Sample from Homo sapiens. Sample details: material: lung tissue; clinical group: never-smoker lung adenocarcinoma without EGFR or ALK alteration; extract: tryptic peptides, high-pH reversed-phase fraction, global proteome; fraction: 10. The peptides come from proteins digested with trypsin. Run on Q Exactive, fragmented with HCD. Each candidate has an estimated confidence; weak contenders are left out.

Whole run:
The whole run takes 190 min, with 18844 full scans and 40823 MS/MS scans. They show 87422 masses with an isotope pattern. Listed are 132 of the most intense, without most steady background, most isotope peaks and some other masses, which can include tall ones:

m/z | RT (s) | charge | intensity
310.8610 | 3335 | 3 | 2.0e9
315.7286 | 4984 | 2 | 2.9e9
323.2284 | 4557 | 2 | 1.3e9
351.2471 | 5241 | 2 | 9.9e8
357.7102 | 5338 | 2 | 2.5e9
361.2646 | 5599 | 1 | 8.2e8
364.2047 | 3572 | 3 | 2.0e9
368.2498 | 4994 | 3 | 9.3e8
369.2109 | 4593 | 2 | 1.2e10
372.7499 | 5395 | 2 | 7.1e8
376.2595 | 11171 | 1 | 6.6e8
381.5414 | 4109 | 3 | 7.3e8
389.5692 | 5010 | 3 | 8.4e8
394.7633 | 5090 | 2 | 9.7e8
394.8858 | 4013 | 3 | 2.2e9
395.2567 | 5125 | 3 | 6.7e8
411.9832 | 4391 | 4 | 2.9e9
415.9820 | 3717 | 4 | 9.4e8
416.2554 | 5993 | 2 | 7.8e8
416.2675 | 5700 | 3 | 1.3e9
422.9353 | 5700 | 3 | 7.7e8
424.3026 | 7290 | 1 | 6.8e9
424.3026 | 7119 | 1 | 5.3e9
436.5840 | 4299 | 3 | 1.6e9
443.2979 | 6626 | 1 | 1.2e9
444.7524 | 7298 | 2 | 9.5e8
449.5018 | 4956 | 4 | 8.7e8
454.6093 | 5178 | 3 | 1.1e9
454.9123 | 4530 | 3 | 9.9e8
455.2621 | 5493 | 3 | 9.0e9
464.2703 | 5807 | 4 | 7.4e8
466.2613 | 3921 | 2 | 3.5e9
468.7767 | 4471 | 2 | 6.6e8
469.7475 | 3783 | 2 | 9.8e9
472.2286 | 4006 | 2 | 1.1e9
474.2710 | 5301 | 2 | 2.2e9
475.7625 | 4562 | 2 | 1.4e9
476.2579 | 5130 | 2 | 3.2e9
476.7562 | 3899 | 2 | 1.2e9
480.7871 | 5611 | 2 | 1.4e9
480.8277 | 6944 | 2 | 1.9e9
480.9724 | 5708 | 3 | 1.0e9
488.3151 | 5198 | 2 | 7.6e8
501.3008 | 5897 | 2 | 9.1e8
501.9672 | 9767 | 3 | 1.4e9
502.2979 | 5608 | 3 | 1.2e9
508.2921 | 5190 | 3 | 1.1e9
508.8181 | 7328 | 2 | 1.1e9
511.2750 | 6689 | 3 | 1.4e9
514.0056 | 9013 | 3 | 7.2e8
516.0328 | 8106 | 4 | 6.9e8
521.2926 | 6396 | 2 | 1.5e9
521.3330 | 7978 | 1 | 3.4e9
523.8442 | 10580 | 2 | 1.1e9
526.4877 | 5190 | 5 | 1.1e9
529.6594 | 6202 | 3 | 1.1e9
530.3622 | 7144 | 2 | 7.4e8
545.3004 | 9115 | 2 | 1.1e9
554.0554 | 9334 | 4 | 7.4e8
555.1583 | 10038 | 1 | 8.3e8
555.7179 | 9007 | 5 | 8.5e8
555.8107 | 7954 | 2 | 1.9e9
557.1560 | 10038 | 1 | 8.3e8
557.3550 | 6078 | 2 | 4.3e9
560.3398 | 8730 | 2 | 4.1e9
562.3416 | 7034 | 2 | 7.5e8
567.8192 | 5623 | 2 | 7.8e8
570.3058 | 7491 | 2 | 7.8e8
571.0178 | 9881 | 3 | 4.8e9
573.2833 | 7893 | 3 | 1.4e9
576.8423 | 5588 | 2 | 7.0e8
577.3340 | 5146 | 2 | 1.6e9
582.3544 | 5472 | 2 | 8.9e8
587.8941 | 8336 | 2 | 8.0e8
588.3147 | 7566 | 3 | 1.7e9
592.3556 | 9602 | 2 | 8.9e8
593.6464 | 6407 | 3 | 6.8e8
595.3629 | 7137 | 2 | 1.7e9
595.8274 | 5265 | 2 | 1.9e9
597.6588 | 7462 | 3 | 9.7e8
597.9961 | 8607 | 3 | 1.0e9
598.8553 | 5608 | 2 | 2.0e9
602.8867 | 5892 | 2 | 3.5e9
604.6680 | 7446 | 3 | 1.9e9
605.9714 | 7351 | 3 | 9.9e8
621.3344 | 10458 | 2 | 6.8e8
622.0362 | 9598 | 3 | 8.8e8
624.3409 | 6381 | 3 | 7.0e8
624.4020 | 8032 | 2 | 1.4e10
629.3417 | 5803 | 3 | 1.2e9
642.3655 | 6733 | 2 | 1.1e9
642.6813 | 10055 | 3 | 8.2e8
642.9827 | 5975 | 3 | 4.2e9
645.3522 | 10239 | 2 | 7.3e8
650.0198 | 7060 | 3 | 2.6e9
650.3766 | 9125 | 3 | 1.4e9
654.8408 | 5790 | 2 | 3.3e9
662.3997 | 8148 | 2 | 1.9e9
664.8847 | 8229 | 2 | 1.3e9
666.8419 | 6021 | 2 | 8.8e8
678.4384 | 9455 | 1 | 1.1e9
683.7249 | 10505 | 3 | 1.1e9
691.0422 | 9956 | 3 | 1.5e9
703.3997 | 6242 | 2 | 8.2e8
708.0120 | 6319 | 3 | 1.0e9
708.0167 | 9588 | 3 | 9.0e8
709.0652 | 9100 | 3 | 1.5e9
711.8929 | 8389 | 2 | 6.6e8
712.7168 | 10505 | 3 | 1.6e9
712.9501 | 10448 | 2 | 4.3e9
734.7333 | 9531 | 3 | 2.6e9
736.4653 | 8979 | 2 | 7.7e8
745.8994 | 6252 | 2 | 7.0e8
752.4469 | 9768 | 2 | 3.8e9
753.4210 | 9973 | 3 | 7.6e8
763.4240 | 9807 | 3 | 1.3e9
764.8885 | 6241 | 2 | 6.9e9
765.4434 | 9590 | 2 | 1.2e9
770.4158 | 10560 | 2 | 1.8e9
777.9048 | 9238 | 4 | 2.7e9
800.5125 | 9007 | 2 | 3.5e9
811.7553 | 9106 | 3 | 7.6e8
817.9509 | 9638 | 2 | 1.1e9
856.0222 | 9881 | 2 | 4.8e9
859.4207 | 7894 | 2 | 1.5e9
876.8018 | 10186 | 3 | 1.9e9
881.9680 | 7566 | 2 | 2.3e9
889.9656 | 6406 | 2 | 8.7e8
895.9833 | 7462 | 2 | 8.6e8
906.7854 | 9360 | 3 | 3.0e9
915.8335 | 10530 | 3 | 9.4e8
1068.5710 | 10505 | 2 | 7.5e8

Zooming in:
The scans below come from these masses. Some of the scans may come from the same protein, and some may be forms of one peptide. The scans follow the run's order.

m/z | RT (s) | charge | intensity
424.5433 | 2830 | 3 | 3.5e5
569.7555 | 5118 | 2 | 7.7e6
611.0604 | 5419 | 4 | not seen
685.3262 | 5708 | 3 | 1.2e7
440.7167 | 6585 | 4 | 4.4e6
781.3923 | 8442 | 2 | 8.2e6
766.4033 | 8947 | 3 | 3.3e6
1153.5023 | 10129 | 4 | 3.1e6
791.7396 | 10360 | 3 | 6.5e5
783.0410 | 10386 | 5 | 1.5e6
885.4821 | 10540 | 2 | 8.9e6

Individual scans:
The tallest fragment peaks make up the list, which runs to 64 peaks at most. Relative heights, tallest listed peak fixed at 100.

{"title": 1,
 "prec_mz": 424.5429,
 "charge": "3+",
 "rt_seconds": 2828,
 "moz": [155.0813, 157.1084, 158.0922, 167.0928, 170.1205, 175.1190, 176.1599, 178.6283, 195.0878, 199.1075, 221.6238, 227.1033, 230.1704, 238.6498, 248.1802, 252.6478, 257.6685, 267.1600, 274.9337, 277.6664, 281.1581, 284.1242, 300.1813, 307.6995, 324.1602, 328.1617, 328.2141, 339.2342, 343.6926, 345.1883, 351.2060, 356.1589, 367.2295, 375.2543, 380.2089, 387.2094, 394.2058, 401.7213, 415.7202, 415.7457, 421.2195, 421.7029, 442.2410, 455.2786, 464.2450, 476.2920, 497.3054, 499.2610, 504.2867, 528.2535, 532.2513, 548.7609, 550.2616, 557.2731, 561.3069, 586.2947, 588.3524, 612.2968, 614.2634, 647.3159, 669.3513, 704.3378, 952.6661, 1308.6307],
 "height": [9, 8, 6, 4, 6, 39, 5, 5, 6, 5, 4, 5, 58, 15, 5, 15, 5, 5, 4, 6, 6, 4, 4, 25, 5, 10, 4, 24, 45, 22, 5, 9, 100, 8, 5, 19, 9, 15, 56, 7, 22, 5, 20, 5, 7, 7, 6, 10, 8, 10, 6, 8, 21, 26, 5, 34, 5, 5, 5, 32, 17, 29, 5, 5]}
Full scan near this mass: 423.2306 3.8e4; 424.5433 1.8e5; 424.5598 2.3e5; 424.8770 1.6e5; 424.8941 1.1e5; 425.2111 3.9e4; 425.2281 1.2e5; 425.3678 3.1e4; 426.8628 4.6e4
Peak labels: [(157.11, "y_1-H2O+"), (158.09, "y_1-NH3+"), (175.12, "y_1+"), (230.17, "whole tag"), (252.65, "b_2++"), (281.16, "b_3++"), (284.12, "int(GPE)"), (324.16, "y_5-CH4SO++"), (339.23, "a_1+"), (356.16, "y_5++"), (367.23, "b_1+"), (394.21, "b_5++"), (421.22, "y_3-CH4SO+"), (476.29, "a_2+"), (504.29, "b_2+"), (550.26, "y_4-CH4SO+"), (561.31, "b_3+"), (614.26, "y_4+"), (647.32, "y_5-CH4SO+"), (704.34, "y_6-CH4SO+")]
Call: [TMT6plex]-HHGPEYM[Oxidation]R
P(correct): 99%
Other candidates: none in contention

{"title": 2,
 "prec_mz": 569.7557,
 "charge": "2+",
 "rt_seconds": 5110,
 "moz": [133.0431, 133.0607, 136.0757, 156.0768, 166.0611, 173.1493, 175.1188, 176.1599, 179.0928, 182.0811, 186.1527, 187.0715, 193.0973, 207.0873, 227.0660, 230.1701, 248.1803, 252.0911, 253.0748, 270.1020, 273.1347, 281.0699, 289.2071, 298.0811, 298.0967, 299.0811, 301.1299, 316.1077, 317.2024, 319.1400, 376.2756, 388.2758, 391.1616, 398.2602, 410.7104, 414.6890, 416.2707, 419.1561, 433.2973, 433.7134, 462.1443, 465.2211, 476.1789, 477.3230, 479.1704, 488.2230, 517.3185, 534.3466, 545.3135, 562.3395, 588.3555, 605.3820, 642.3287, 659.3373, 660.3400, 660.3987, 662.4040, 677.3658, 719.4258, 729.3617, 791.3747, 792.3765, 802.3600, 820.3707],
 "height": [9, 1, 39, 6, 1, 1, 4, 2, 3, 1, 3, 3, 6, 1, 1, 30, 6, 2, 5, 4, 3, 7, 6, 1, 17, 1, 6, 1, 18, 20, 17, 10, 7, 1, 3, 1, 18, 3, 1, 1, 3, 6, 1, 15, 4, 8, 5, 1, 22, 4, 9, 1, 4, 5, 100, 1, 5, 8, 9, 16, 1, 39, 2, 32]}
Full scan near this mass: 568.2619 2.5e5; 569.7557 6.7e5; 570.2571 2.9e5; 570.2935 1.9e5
Peak labels: [(133.04, "Imm-C(cam)"), (136.08, "Imm-Y"), (182.08, "y_1+"), (230.17, "whole tag"), (270.10, "int(C[Carbamidomethyl]H-CO)"), (289.21, "a_1+"), (298.10, "int(C[Carbamidomethyl]H)"), (301.13, "y_2-H2O+"), (317.20, "b_1+"), (319.14, "y_2+"), (388.28, "a_2+"), (398.26, "b_2-H2O+"), (416.27, "b_2+"), (479.17, "y_3+"), (517.32, "a_3+"), (545.31, "b_3+"), (642.33, "b_4-H2O+"), (660.34, "b_4+"), (792.38, "a_5+"), (802.36, "b_5-H2O+"), (820.37, "b_5+")]
Call: [TMT6plex]-SVEDC[Carbamidomethyl]HY
P(correct): 99%
Other candidates: none in contention

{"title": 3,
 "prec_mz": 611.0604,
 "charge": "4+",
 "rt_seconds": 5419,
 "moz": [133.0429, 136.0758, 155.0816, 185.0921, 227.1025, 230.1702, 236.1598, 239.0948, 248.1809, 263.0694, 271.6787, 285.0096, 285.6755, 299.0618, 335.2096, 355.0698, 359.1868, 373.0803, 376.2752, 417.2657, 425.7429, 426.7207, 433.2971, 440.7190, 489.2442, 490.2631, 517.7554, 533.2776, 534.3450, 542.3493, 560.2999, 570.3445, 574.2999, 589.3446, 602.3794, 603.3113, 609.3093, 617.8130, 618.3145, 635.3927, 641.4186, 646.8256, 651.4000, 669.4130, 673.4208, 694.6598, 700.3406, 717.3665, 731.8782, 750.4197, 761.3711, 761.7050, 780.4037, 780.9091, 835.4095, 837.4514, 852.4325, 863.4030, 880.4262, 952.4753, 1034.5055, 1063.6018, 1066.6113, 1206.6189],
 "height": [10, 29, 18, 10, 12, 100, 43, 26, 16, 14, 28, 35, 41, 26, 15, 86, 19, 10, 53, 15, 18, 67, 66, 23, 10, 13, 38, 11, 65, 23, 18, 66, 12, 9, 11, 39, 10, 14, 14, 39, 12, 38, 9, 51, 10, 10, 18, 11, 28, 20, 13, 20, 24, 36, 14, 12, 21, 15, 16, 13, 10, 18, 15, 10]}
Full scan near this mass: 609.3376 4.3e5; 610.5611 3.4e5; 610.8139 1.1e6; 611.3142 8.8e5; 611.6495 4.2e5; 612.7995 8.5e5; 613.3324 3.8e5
Peak labels: [(133.04, "Imm-C(cam)"), (136.08, "Imm-Y"), (230.17, "whole tag"), (359.19, "b_4++"), (376.28, "y_1+"), (425.74, "y_5++"), (440.72, "b_5++"), (489.24, "b_6++"), (490.26, "y_6++"), (517.76, "b_7++"), (574.30, "b_8++"), (602.38, "y_3-NH3+"), (603.31, "y_8++"), (617.81, "b_9++"), (618.31, "b_9++ isotope"), (646.83, "y_9++"), (673.42, "y_4-NH3+"), (700.34, "b_4-NH3+"), (717.37, "b_4+"), (731.88, "y_11++"), (780.40, "y_12++"), (780.91, "y_12++ isotope"), (852.43, "a_5+"), (863.40, "b_5-NH3+"), (880.43, "b_5+"), (1034.51, "b_7+")]
Call: [TMT6plex]-RNC[Carbamidomethyl]GYPGISPEEC[Carbamidomethyl]ASRK[TMT6plex] picked at isotope +2
P(correct): 90%
Other candidates: none in contention

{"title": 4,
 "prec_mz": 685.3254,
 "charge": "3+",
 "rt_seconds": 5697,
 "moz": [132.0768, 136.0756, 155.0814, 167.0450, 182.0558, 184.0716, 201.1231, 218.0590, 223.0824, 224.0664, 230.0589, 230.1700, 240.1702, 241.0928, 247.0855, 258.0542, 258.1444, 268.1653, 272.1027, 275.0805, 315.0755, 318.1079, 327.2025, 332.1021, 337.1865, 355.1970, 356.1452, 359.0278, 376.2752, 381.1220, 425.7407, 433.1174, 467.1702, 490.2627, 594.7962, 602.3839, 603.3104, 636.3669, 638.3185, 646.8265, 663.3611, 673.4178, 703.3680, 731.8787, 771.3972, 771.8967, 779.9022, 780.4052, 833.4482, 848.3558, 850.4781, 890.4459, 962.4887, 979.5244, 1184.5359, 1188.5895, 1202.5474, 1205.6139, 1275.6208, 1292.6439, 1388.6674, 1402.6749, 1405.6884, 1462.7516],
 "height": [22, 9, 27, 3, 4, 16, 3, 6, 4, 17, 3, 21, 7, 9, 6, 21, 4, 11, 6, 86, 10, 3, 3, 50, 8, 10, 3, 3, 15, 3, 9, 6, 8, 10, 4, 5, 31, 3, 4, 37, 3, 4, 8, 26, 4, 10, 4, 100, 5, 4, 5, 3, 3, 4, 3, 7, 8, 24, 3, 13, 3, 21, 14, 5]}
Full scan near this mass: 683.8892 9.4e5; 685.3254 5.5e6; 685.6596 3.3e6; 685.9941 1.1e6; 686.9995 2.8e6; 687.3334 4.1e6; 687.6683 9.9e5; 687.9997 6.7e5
Peak labels: [(136.08, "Imm-Y"), (155.08, "int(PG)"), (201.12, "int(IS)"), (218.06, "int(C[Carbamidomethyl]G)"), (230.17, "whole tag"), (247.09, "a_2+"), (258.05, "b_2-NH3+"), (258.14, "int(GIS)"), (268.17, "int(PGI)"), (275.08, "b_2+"), (315.08, "b_3-NH3+"), (332.10, "b_3+"), (355.20, "int(PGIS)"), (356.15, "int(PEE)"), (376.28, "y_1+"), (381.12, "int(C[Carbamidomethyl]GY)"), (425.74, "y_5++"), (490.26, "y_6++"), (594.80, "y_8-NH3++"), (602.38, "y_3-NH3+"), (603.31, "y_8++"), (638.32, "y_9-NH3++"), (646.83, "y_9++"), (673.42, "y_4-NH3+"), (703.37, "y_10++"), (731.88, "y_11++"), (771.40, "y_12-H2O++"), (771.90, "y_12-NH3++"), (780.41, "y_12++"), (833.45, "y_5-NH3+"), (850.48, "y_5+"), (890.45, "y_14++"), (962.49, "y_6-NH3+"), (979.52, "y_6+"), (1188.59, "y_8-NH3+"), (1205.61, "y_8+"), (1275.62, "y_9-NH3+"), (1292.64, "y_9+"), (1462.75, "y_11+")]
Call: NC[Carbamidomethyl]GYPGISPEEC[Carbamidomethyl]ASRK[TMT6plex]
P(correct): 99%
Other candidates: none in contention

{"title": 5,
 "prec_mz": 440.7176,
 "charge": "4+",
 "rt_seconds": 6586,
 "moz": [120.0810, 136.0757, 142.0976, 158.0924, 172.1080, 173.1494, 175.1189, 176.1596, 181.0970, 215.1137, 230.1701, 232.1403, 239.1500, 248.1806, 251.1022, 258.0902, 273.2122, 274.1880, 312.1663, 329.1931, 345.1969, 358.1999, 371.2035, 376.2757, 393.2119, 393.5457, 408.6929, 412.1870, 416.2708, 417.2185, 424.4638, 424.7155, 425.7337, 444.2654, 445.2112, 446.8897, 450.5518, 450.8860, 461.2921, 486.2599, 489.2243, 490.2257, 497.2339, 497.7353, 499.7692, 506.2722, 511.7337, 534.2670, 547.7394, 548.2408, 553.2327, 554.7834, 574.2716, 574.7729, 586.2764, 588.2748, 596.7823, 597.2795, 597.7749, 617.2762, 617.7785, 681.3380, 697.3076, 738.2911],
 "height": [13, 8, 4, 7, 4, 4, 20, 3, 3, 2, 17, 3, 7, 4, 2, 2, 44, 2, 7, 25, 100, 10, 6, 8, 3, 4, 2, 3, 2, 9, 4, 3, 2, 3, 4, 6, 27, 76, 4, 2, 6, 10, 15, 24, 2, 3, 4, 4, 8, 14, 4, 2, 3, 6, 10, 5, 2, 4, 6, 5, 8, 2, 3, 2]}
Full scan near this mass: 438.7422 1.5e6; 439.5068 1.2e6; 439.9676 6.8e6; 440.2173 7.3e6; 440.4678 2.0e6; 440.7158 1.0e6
Peak labels: [(120.08, "Imm-F"), (136.08, "Imm-Y"), (158.09, "y_1-NH3+"), (175.12, "y_1+"), (215.11, "y_2-NH3+"), (230.17, "whole tag"), (232.14, "y_2+"), (312.17, "y_3-NH3+"), (329.19, "y_3+"), (345.20, "b_1+"), (358.20, "b_4++"), (371.20, "int(VRD)"), (416.27, "a_2+"), (444.27, "b_2+"), (489.22, "y_4+"), (534.27, "int(VRDY)"), (586.28, "y_5+")]
Call: [TMT6plex]-DVRDYFM[Oxidation]PC[Carbamidomethyl]PGR picked at isotope +2
P(correct): 90%
Other candidates: none in contention

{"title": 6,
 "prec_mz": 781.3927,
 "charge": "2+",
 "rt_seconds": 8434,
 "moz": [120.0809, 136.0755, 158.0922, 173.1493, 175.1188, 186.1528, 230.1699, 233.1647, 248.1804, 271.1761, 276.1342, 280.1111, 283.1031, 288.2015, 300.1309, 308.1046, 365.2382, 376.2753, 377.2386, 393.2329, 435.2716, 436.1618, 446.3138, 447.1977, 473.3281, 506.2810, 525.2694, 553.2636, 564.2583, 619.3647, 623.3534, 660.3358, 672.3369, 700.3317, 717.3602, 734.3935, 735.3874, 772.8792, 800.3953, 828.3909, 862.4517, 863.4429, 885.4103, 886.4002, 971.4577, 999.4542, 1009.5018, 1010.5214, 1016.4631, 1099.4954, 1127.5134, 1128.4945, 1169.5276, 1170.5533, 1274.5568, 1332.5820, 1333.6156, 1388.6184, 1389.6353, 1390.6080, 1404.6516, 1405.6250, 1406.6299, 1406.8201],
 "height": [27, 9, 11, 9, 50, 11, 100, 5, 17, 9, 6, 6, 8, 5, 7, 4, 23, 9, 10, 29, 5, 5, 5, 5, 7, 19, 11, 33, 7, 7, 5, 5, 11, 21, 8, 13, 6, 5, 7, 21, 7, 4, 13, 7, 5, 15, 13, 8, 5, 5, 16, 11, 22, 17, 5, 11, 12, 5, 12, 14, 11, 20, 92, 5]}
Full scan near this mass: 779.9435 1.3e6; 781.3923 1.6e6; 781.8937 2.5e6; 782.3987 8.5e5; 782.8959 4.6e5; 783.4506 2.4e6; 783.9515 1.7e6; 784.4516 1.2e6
Peak labels: [(120.08, "Imm-F"), (136.08, "Imm-Y"), (158.09, "y_1-NH3+"), (175.12, "y_1+"), (230.17, "whole tag"), (271.18, "y_2-NH3+"), (288.20, "y_2+"), (300.13, "int(QGN)"), (365.24, "a_1+"), (393.23, "b_1+"), (435.27, "y_3+"), (436.16, "int(C[Carbamidomethyl]FQ)"), (447.20, "int(FQGN)"), (525.27, "a_2+"), (553.26, "b_2+"), (672.34, "a_3+"), (700.33, "b_3+"), (717.36, "y_6-NH3+"), (734.39, "y_6+"), (772.88, "p-NH3++"), (800.40, "a_4+"), (828.39, "b_4+"), (862.45, "y_7+"), (885.41, "b_5+"), (971.46, "a_6+"), (999.45, "b_6+"), (1127.51, "b_7+")]
Call: [TMT6plex]-YC[Carbamidomethyl]FQGNQFLR
P(correct): 99%
Other candidates: none in contention

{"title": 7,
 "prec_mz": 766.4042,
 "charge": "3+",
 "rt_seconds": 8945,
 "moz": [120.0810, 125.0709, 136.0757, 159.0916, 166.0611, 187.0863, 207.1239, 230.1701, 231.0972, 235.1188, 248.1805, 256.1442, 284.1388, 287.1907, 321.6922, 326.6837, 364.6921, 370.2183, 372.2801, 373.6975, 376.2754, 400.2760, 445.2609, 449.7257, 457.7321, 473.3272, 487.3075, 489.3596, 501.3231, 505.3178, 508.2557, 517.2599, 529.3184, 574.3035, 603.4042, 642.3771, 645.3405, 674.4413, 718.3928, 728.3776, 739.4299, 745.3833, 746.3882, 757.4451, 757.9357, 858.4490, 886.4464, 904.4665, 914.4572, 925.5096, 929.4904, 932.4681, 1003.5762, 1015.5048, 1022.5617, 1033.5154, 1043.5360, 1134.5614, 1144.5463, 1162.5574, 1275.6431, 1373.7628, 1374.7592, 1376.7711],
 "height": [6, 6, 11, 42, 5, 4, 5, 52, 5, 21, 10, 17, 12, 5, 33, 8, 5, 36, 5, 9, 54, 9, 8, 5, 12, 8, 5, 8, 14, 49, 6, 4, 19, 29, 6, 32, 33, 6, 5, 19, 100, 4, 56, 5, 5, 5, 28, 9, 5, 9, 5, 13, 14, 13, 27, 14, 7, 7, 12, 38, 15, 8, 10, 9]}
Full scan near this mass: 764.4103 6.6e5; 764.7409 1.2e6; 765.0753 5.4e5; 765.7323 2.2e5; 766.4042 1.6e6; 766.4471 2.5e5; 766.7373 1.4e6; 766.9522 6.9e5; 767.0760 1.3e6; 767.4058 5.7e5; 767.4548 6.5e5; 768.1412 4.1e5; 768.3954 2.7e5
Peak labels: [(159.09, "Imm-W"), (207.12, "int(PH-CO)"), (230.17, "whole tag"), (231.10, "int(TE)"), (235.12, "int(PH)"), (256.14, "int(PW-CO)"), (284.14, "int(PW)"), (321.69, "y_3++"), (370.22, "y_4++"), (376.28, "y_1+"), (445.26, "b_3+"), (487.31, "y_2-H2O+"), (505.32, "y_2+"), (574.30, "b_4+"), (642.38, "y_3+"), (645.34, "b_5+"), (718.39, "a_6+"), (728.38, "b_6-H2O+"), (739.43, "y_4+"), (746.39, "b_6+"), (904.47, "a_7+"), (914.46, "b_7-H2O+"), (925.51, "y_5+"), (932.47, "b_7+"), (1015.50, "b_8-H2O+"), (1022.56, "y_6+"), (1033.52, "b_8+"), (1134.56, "a_9+"), (1144.55, "b_9-H2O+"), (1162.56, "b_9+"), (1275.64, "b_10+")]
Call: [TMT6plex]-SGAQ[Deamidated]ATWTELPWPHEK[TMT6plex]
P(correct): 99%
Other candidates: none in contention

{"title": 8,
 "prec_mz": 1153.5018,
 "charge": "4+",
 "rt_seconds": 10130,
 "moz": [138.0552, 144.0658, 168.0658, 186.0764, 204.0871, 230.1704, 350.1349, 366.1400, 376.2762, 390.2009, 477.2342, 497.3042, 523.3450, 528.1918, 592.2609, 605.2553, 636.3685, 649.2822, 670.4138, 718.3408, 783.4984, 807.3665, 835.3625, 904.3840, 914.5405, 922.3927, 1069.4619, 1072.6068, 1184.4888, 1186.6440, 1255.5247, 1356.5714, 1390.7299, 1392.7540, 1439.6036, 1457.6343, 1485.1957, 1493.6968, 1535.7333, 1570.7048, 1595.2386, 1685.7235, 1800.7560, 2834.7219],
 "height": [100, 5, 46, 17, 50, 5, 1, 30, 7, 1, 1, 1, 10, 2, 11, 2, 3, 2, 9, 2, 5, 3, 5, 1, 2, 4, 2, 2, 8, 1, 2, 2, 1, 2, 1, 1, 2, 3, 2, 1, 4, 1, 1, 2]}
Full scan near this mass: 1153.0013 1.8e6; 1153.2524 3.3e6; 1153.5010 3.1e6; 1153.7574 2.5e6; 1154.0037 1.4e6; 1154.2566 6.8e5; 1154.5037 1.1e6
Peak labels: [(138.06, "oxonium HexNAc fragment"), (144.07, "oxonium HexNAc fragment"), (168.07, "oxonium HexNAc-2H2O"), (186.08, "oxonium HexNAc-H2O"), (204.09, "oxonium HexNAc"), (230.17, "whole tag"), (350.13, "int(SFD)"), (366.14, "oxonium HexHexNAc"), (376.28, "y_1+"), (390.20, "b_1+"), (477.23, "b_2+"), (523.35, "y_2+"), (528.19, "oxonium Hex2HexNAc"), (592.26, "b_3+"), (649.28, "b_4+"), (670.41, "y_3+"), (783.50, "y_4+"), (807.37, "a_5+"), (835.36, "b_5+"), (904.38, "b_6-H2O+"), (914.54, "y_5+"), (922.39, "b_6+"), (1069.46, "b_7+"), (1072.61, "y_7+"), (1184.49, "b_8+"), (1186.64, "y_8+"), (1255.52, "b_9+"), (1356.57, "b_10+"), (1439.60, "b_11-H2O+"), (1457.63, "b_11+"), (1493.70, "Y0++"), (1570.70, "b_12+"), (1595.24, "Y1++"), (1685.72, "b_13+"), (1800.76, "b_14+")]
Call: [TMT6plex]-C[Carbamidomethyl]SDGWSFDATTLDDN[Glycan:HexNAc4Hex5]GTMLFFK[TMT6plex] picked at isotope +2
P(correct): 90%
Other candidates: none in contention

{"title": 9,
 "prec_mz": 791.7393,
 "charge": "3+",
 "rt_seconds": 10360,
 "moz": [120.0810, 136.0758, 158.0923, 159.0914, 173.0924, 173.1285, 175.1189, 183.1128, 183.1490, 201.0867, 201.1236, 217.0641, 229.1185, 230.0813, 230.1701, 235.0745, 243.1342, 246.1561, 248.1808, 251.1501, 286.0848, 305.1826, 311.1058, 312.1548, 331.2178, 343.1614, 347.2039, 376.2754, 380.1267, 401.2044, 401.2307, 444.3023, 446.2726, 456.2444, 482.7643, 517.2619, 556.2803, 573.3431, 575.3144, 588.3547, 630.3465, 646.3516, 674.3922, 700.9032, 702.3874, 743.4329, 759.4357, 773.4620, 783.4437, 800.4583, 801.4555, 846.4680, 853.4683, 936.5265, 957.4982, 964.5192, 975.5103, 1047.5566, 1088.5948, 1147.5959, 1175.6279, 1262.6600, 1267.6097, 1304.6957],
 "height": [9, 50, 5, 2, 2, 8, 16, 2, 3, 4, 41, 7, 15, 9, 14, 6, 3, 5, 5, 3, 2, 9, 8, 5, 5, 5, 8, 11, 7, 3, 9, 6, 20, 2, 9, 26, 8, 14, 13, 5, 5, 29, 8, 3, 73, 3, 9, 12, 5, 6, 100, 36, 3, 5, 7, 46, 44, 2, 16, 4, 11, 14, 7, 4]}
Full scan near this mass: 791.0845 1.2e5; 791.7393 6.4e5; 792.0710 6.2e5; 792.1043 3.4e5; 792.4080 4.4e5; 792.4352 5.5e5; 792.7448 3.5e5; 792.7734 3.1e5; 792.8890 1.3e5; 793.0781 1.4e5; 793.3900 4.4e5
Peak labels: [(136.08, "Imm-Y"), (158.09, "y_1-NH3+"), (173.09, "int(TA)"), (173.13, "int(SI-CO)"), (175.12, "y_1+"), (183.11, "int(SI-H2O)"), (201.09, "int(AE)"), (201.12, "int(SI)"), (217.06, "int(M[Oxidation]S-H2O)"), (229.12, "int(EV)"), (230.17, "whole tag"), (235.07, "int(M[Oxidation]S)"), (243.13, "int(IE)"), (246.16, "y_2+"), (311.11, "int(YM[Oxidation])"), (331.22, "b_1+"), (347.20, "y_3+"), (401.20, "int(ESLA)"), (444.30, "b_2+"), (446.27, "y_4+"), (573.34, "b_3+"), (575.31, "y_5+"), (646.35, "y_6+"), (674.39, "a_4+"), (702.39, "b_4+"), (759.44, "y_7+"), (773.46, "a_5+"), (783.44, "b_5-H2O+"), (801.46, "b_5+"), (846.47, "y_8+"), (936.53, "a_6+"), (957.50, "y_9-H2O+"), (964.52, "b_6+"), (975.51, "y_9+"), (1047.56, "b_7-CH4SO+"), (1088.59, "y_10+"), (1175.63, "y_11+"), (1262.66, "y_12+"), (1267.61, "b_9-H2O+")]
Call: [TMT6plex]-TIEEVYM[Oxidation]SSIESLAEVTAR
P(correct): 99%
Other candidates: none in contention

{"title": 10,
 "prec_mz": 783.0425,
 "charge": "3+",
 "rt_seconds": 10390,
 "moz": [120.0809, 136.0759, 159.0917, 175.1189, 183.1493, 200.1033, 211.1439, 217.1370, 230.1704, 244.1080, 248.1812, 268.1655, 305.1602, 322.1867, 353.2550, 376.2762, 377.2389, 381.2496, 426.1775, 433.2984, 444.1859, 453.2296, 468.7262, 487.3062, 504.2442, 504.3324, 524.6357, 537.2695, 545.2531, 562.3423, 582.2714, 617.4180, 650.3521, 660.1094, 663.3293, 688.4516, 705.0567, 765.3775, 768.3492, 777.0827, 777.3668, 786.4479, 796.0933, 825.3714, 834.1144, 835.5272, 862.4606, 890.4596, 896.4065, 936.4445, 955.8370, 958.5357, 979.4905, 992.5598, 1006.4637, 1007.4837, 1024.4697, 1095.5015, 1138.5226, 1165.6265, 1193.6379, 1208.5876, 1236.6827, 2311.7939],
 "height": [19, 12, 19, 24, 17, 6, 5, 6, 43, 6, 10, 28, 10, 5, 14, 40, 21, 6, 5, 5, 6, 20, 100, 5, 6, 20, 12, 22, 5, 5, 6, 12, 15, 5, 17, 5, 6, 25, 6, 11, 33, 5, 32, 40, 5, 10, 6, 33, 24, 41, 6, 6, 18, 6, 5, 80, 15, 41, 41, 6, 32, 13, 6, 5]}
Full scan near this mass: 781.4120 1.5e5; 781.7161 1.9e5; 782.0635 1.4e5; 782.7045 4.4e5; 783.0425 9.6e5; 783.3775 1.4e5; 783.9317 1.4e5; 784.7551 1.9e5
Peak labels: [(120.08, "Imm-F"), (159.09, "Imm-W"), (175.12, "y_1+"), (200.10, "int(AQ)"), (230.17, "whole tag"), (244.11, "int(GW)"), (305.16, "y_2-NH3+"), (322.19, "y_2+"), (377.24, "b_1+"), (444.19, "int(AGWE)"), (453.23, "y_3+"), (537.27, "b_2+"), (582.27, "y_4+"), (650.35, "b_3+"), (765.38, "b_4+"), (768.35, "y_5+"), (825.37, "y_6+"), (896.41, "y_7+"), (936.44, "b_6+"), (979.49, "a_7+"), (1006.46, "y_8-H2O+"), (1007.48, "b_7+"), (1024.47, "y_8+"), (1095.50, "y_9+"), (1138.52, "b_8+"), (1208.59, "y_10+")]
Call: [TMT6plex]-FC[Carbamidomethyl]IDNGAMIAQAGWEMFR picked at isotope +1
P(correct): 99%
Other candidates: none in contention

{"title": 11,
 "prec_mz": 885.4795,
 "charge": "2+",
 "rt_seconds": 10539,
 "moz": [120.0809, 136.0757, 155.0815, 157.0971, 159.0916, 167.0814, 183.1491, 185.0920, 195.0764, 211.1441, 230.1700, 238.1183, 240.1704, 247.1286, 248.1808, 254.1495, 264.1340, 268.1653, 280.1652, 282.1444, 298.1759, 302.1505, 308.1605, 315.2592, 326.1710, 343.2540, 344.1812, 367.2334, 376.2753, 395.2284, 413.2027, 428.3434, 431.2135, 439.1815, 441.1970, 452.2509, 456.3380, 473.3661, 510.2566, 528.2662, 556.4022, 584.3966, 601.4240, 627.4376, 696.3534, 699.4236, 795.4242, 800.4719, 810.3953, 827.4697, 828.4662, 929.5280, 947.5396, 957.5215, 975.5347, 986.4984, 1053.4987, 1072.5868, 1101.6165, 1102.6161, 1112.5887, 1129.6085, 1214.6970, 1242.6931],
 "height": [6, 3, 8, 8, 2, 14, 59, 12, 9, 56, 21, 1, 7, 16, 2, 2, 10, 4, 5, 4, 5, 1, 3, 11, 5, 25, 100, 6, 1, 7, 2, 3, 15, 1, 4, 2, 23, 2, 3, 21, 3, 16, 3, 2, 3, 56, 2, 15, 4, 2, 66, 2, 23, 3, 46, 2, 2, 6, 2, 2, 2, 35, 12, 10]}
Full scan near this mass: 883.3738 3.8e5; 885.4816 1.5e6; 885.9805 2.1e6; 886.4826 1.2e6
Peak labels: [(120.08, "Imm-F"), (155.08, "int(PG)"), (157.10, "int(PS-CO)"), (167.08, "int(PS-H2O)"), (183.15, "int(IP-CO)"), (185.09, "int(PS)"), (211.14, "int(IP)"), (230.17, "whole tag"), (247.13, "y_2+"), (264.13, "int(PSP-H2O)"), (268.17, "int(PGI)"), (280.17, "int(IPS-H2O)"), (282.14, "int(PSP)"), (298.18, "int(IPS)"), (302.15, "int(FPG)"), (315.26, "a_1+"), (326.17, "y_3-H2O+"), (343.25, "b_1+"), (344.18, "y_3+"), (395.23, "int(IPSP)"), (413.20, "y_4-H2O+"), (428.34, "a_2+"), (431.21, "y_4+"), (452.25, "int(PGIPS)"), (456.34, "b_2+"), (510.26, "y_5-H2O+"), (528.27, "y_5+"), (556.40, "a_3+"), (584.40, "b_3+"), (699.42, "b_4+"), (795.42, "y_8+"), (800.47, "a_5+"), (828.47, "b_5+"), (947.54, "a_6+"), (957.52, "b_6-H2O+"), (975.53, "b_6+"), (1072.59, "b_7+"), (1101.62, "a_8+"), (1102.62, "a_8+ isotope"), (1112.59, "b_8-NH3+"), (1129.61, "b_8+"), (1214.70, "a_9+"), (1242.69, "b_9+")]
Call: [TMT6plex]-LLQDEFPGIPSPLD
P(correct): 99%
Other candidates: none in contention

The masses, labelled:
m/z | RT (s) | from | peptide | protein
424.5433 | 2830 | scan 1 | [TMT6plex]-HHGPEYM[Oxidation]R | HPX
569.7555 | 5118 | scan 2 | [TMT6plex]-SVEDC[Carbamidomethyl]HY | TFF2
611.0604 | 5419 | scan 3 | [TMT6plex]-RNC[Carbamidomethyl]GYPGISPEEC[Carbamidomethyl]ASRK[TMT6plex] picked at isotope +2 | TFF2
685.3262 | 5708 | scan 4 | NC[Carbamidomethyl]GYPGISPEEC[Carbamidomethyl]ASRK[TMT6plex] | TFF2
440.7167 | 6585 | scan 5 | [TMT6plex]-DVRDYFM[Oxidation]PC[Carbamidomethyl]PGR picked at isotope +2 | HPX
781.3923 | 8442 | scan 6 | [TMT6plex]-YC[Carbamidomethyl]FQGNQFLR | HPX
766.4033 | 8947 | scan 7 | [TMT6plex]-SGAQ[Deamidated]ATWTELPWPHEK[TMT6plex] | HPX
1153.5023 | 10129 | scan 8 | [TMT6plex]-C[Carbamidomethyl]SDGWSFDATTLDDN[Glycan:HexNAc4Hex5]GTMLFFK[TMT6plex] picked at isotope +2 | HPX
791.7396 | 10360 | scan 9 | [TMT6plex]-TIEEVYM[Oxidation]SSIESLAEVTAR | FAM114A1
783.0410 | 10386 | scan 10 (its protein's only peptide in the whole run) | [TMT6plex]-FC[Carbamidomethyl]IDNGAMIAQAGWEMFR picked at isotope +1 | OSGEP (rests on one peptide)
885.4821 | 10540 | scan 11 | [TMT6plex]-LLQDEFPGIPSPLD | HPX

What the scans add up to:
- Scans 1, 5, 6, 7, 8 and 11: 6 peptides of Hemopexin (HPX, P02790). These scans cover residues 50-71, 131-144, 199-208, 223-234, 249-256 and 387-402 of its 462 residues.
- Scans 2, 3 and 4: 3 peptides of Trefoil factor 2 (TFF2, Q03403). These scans cover residues 89-105 and 123-129 of its 129 residues.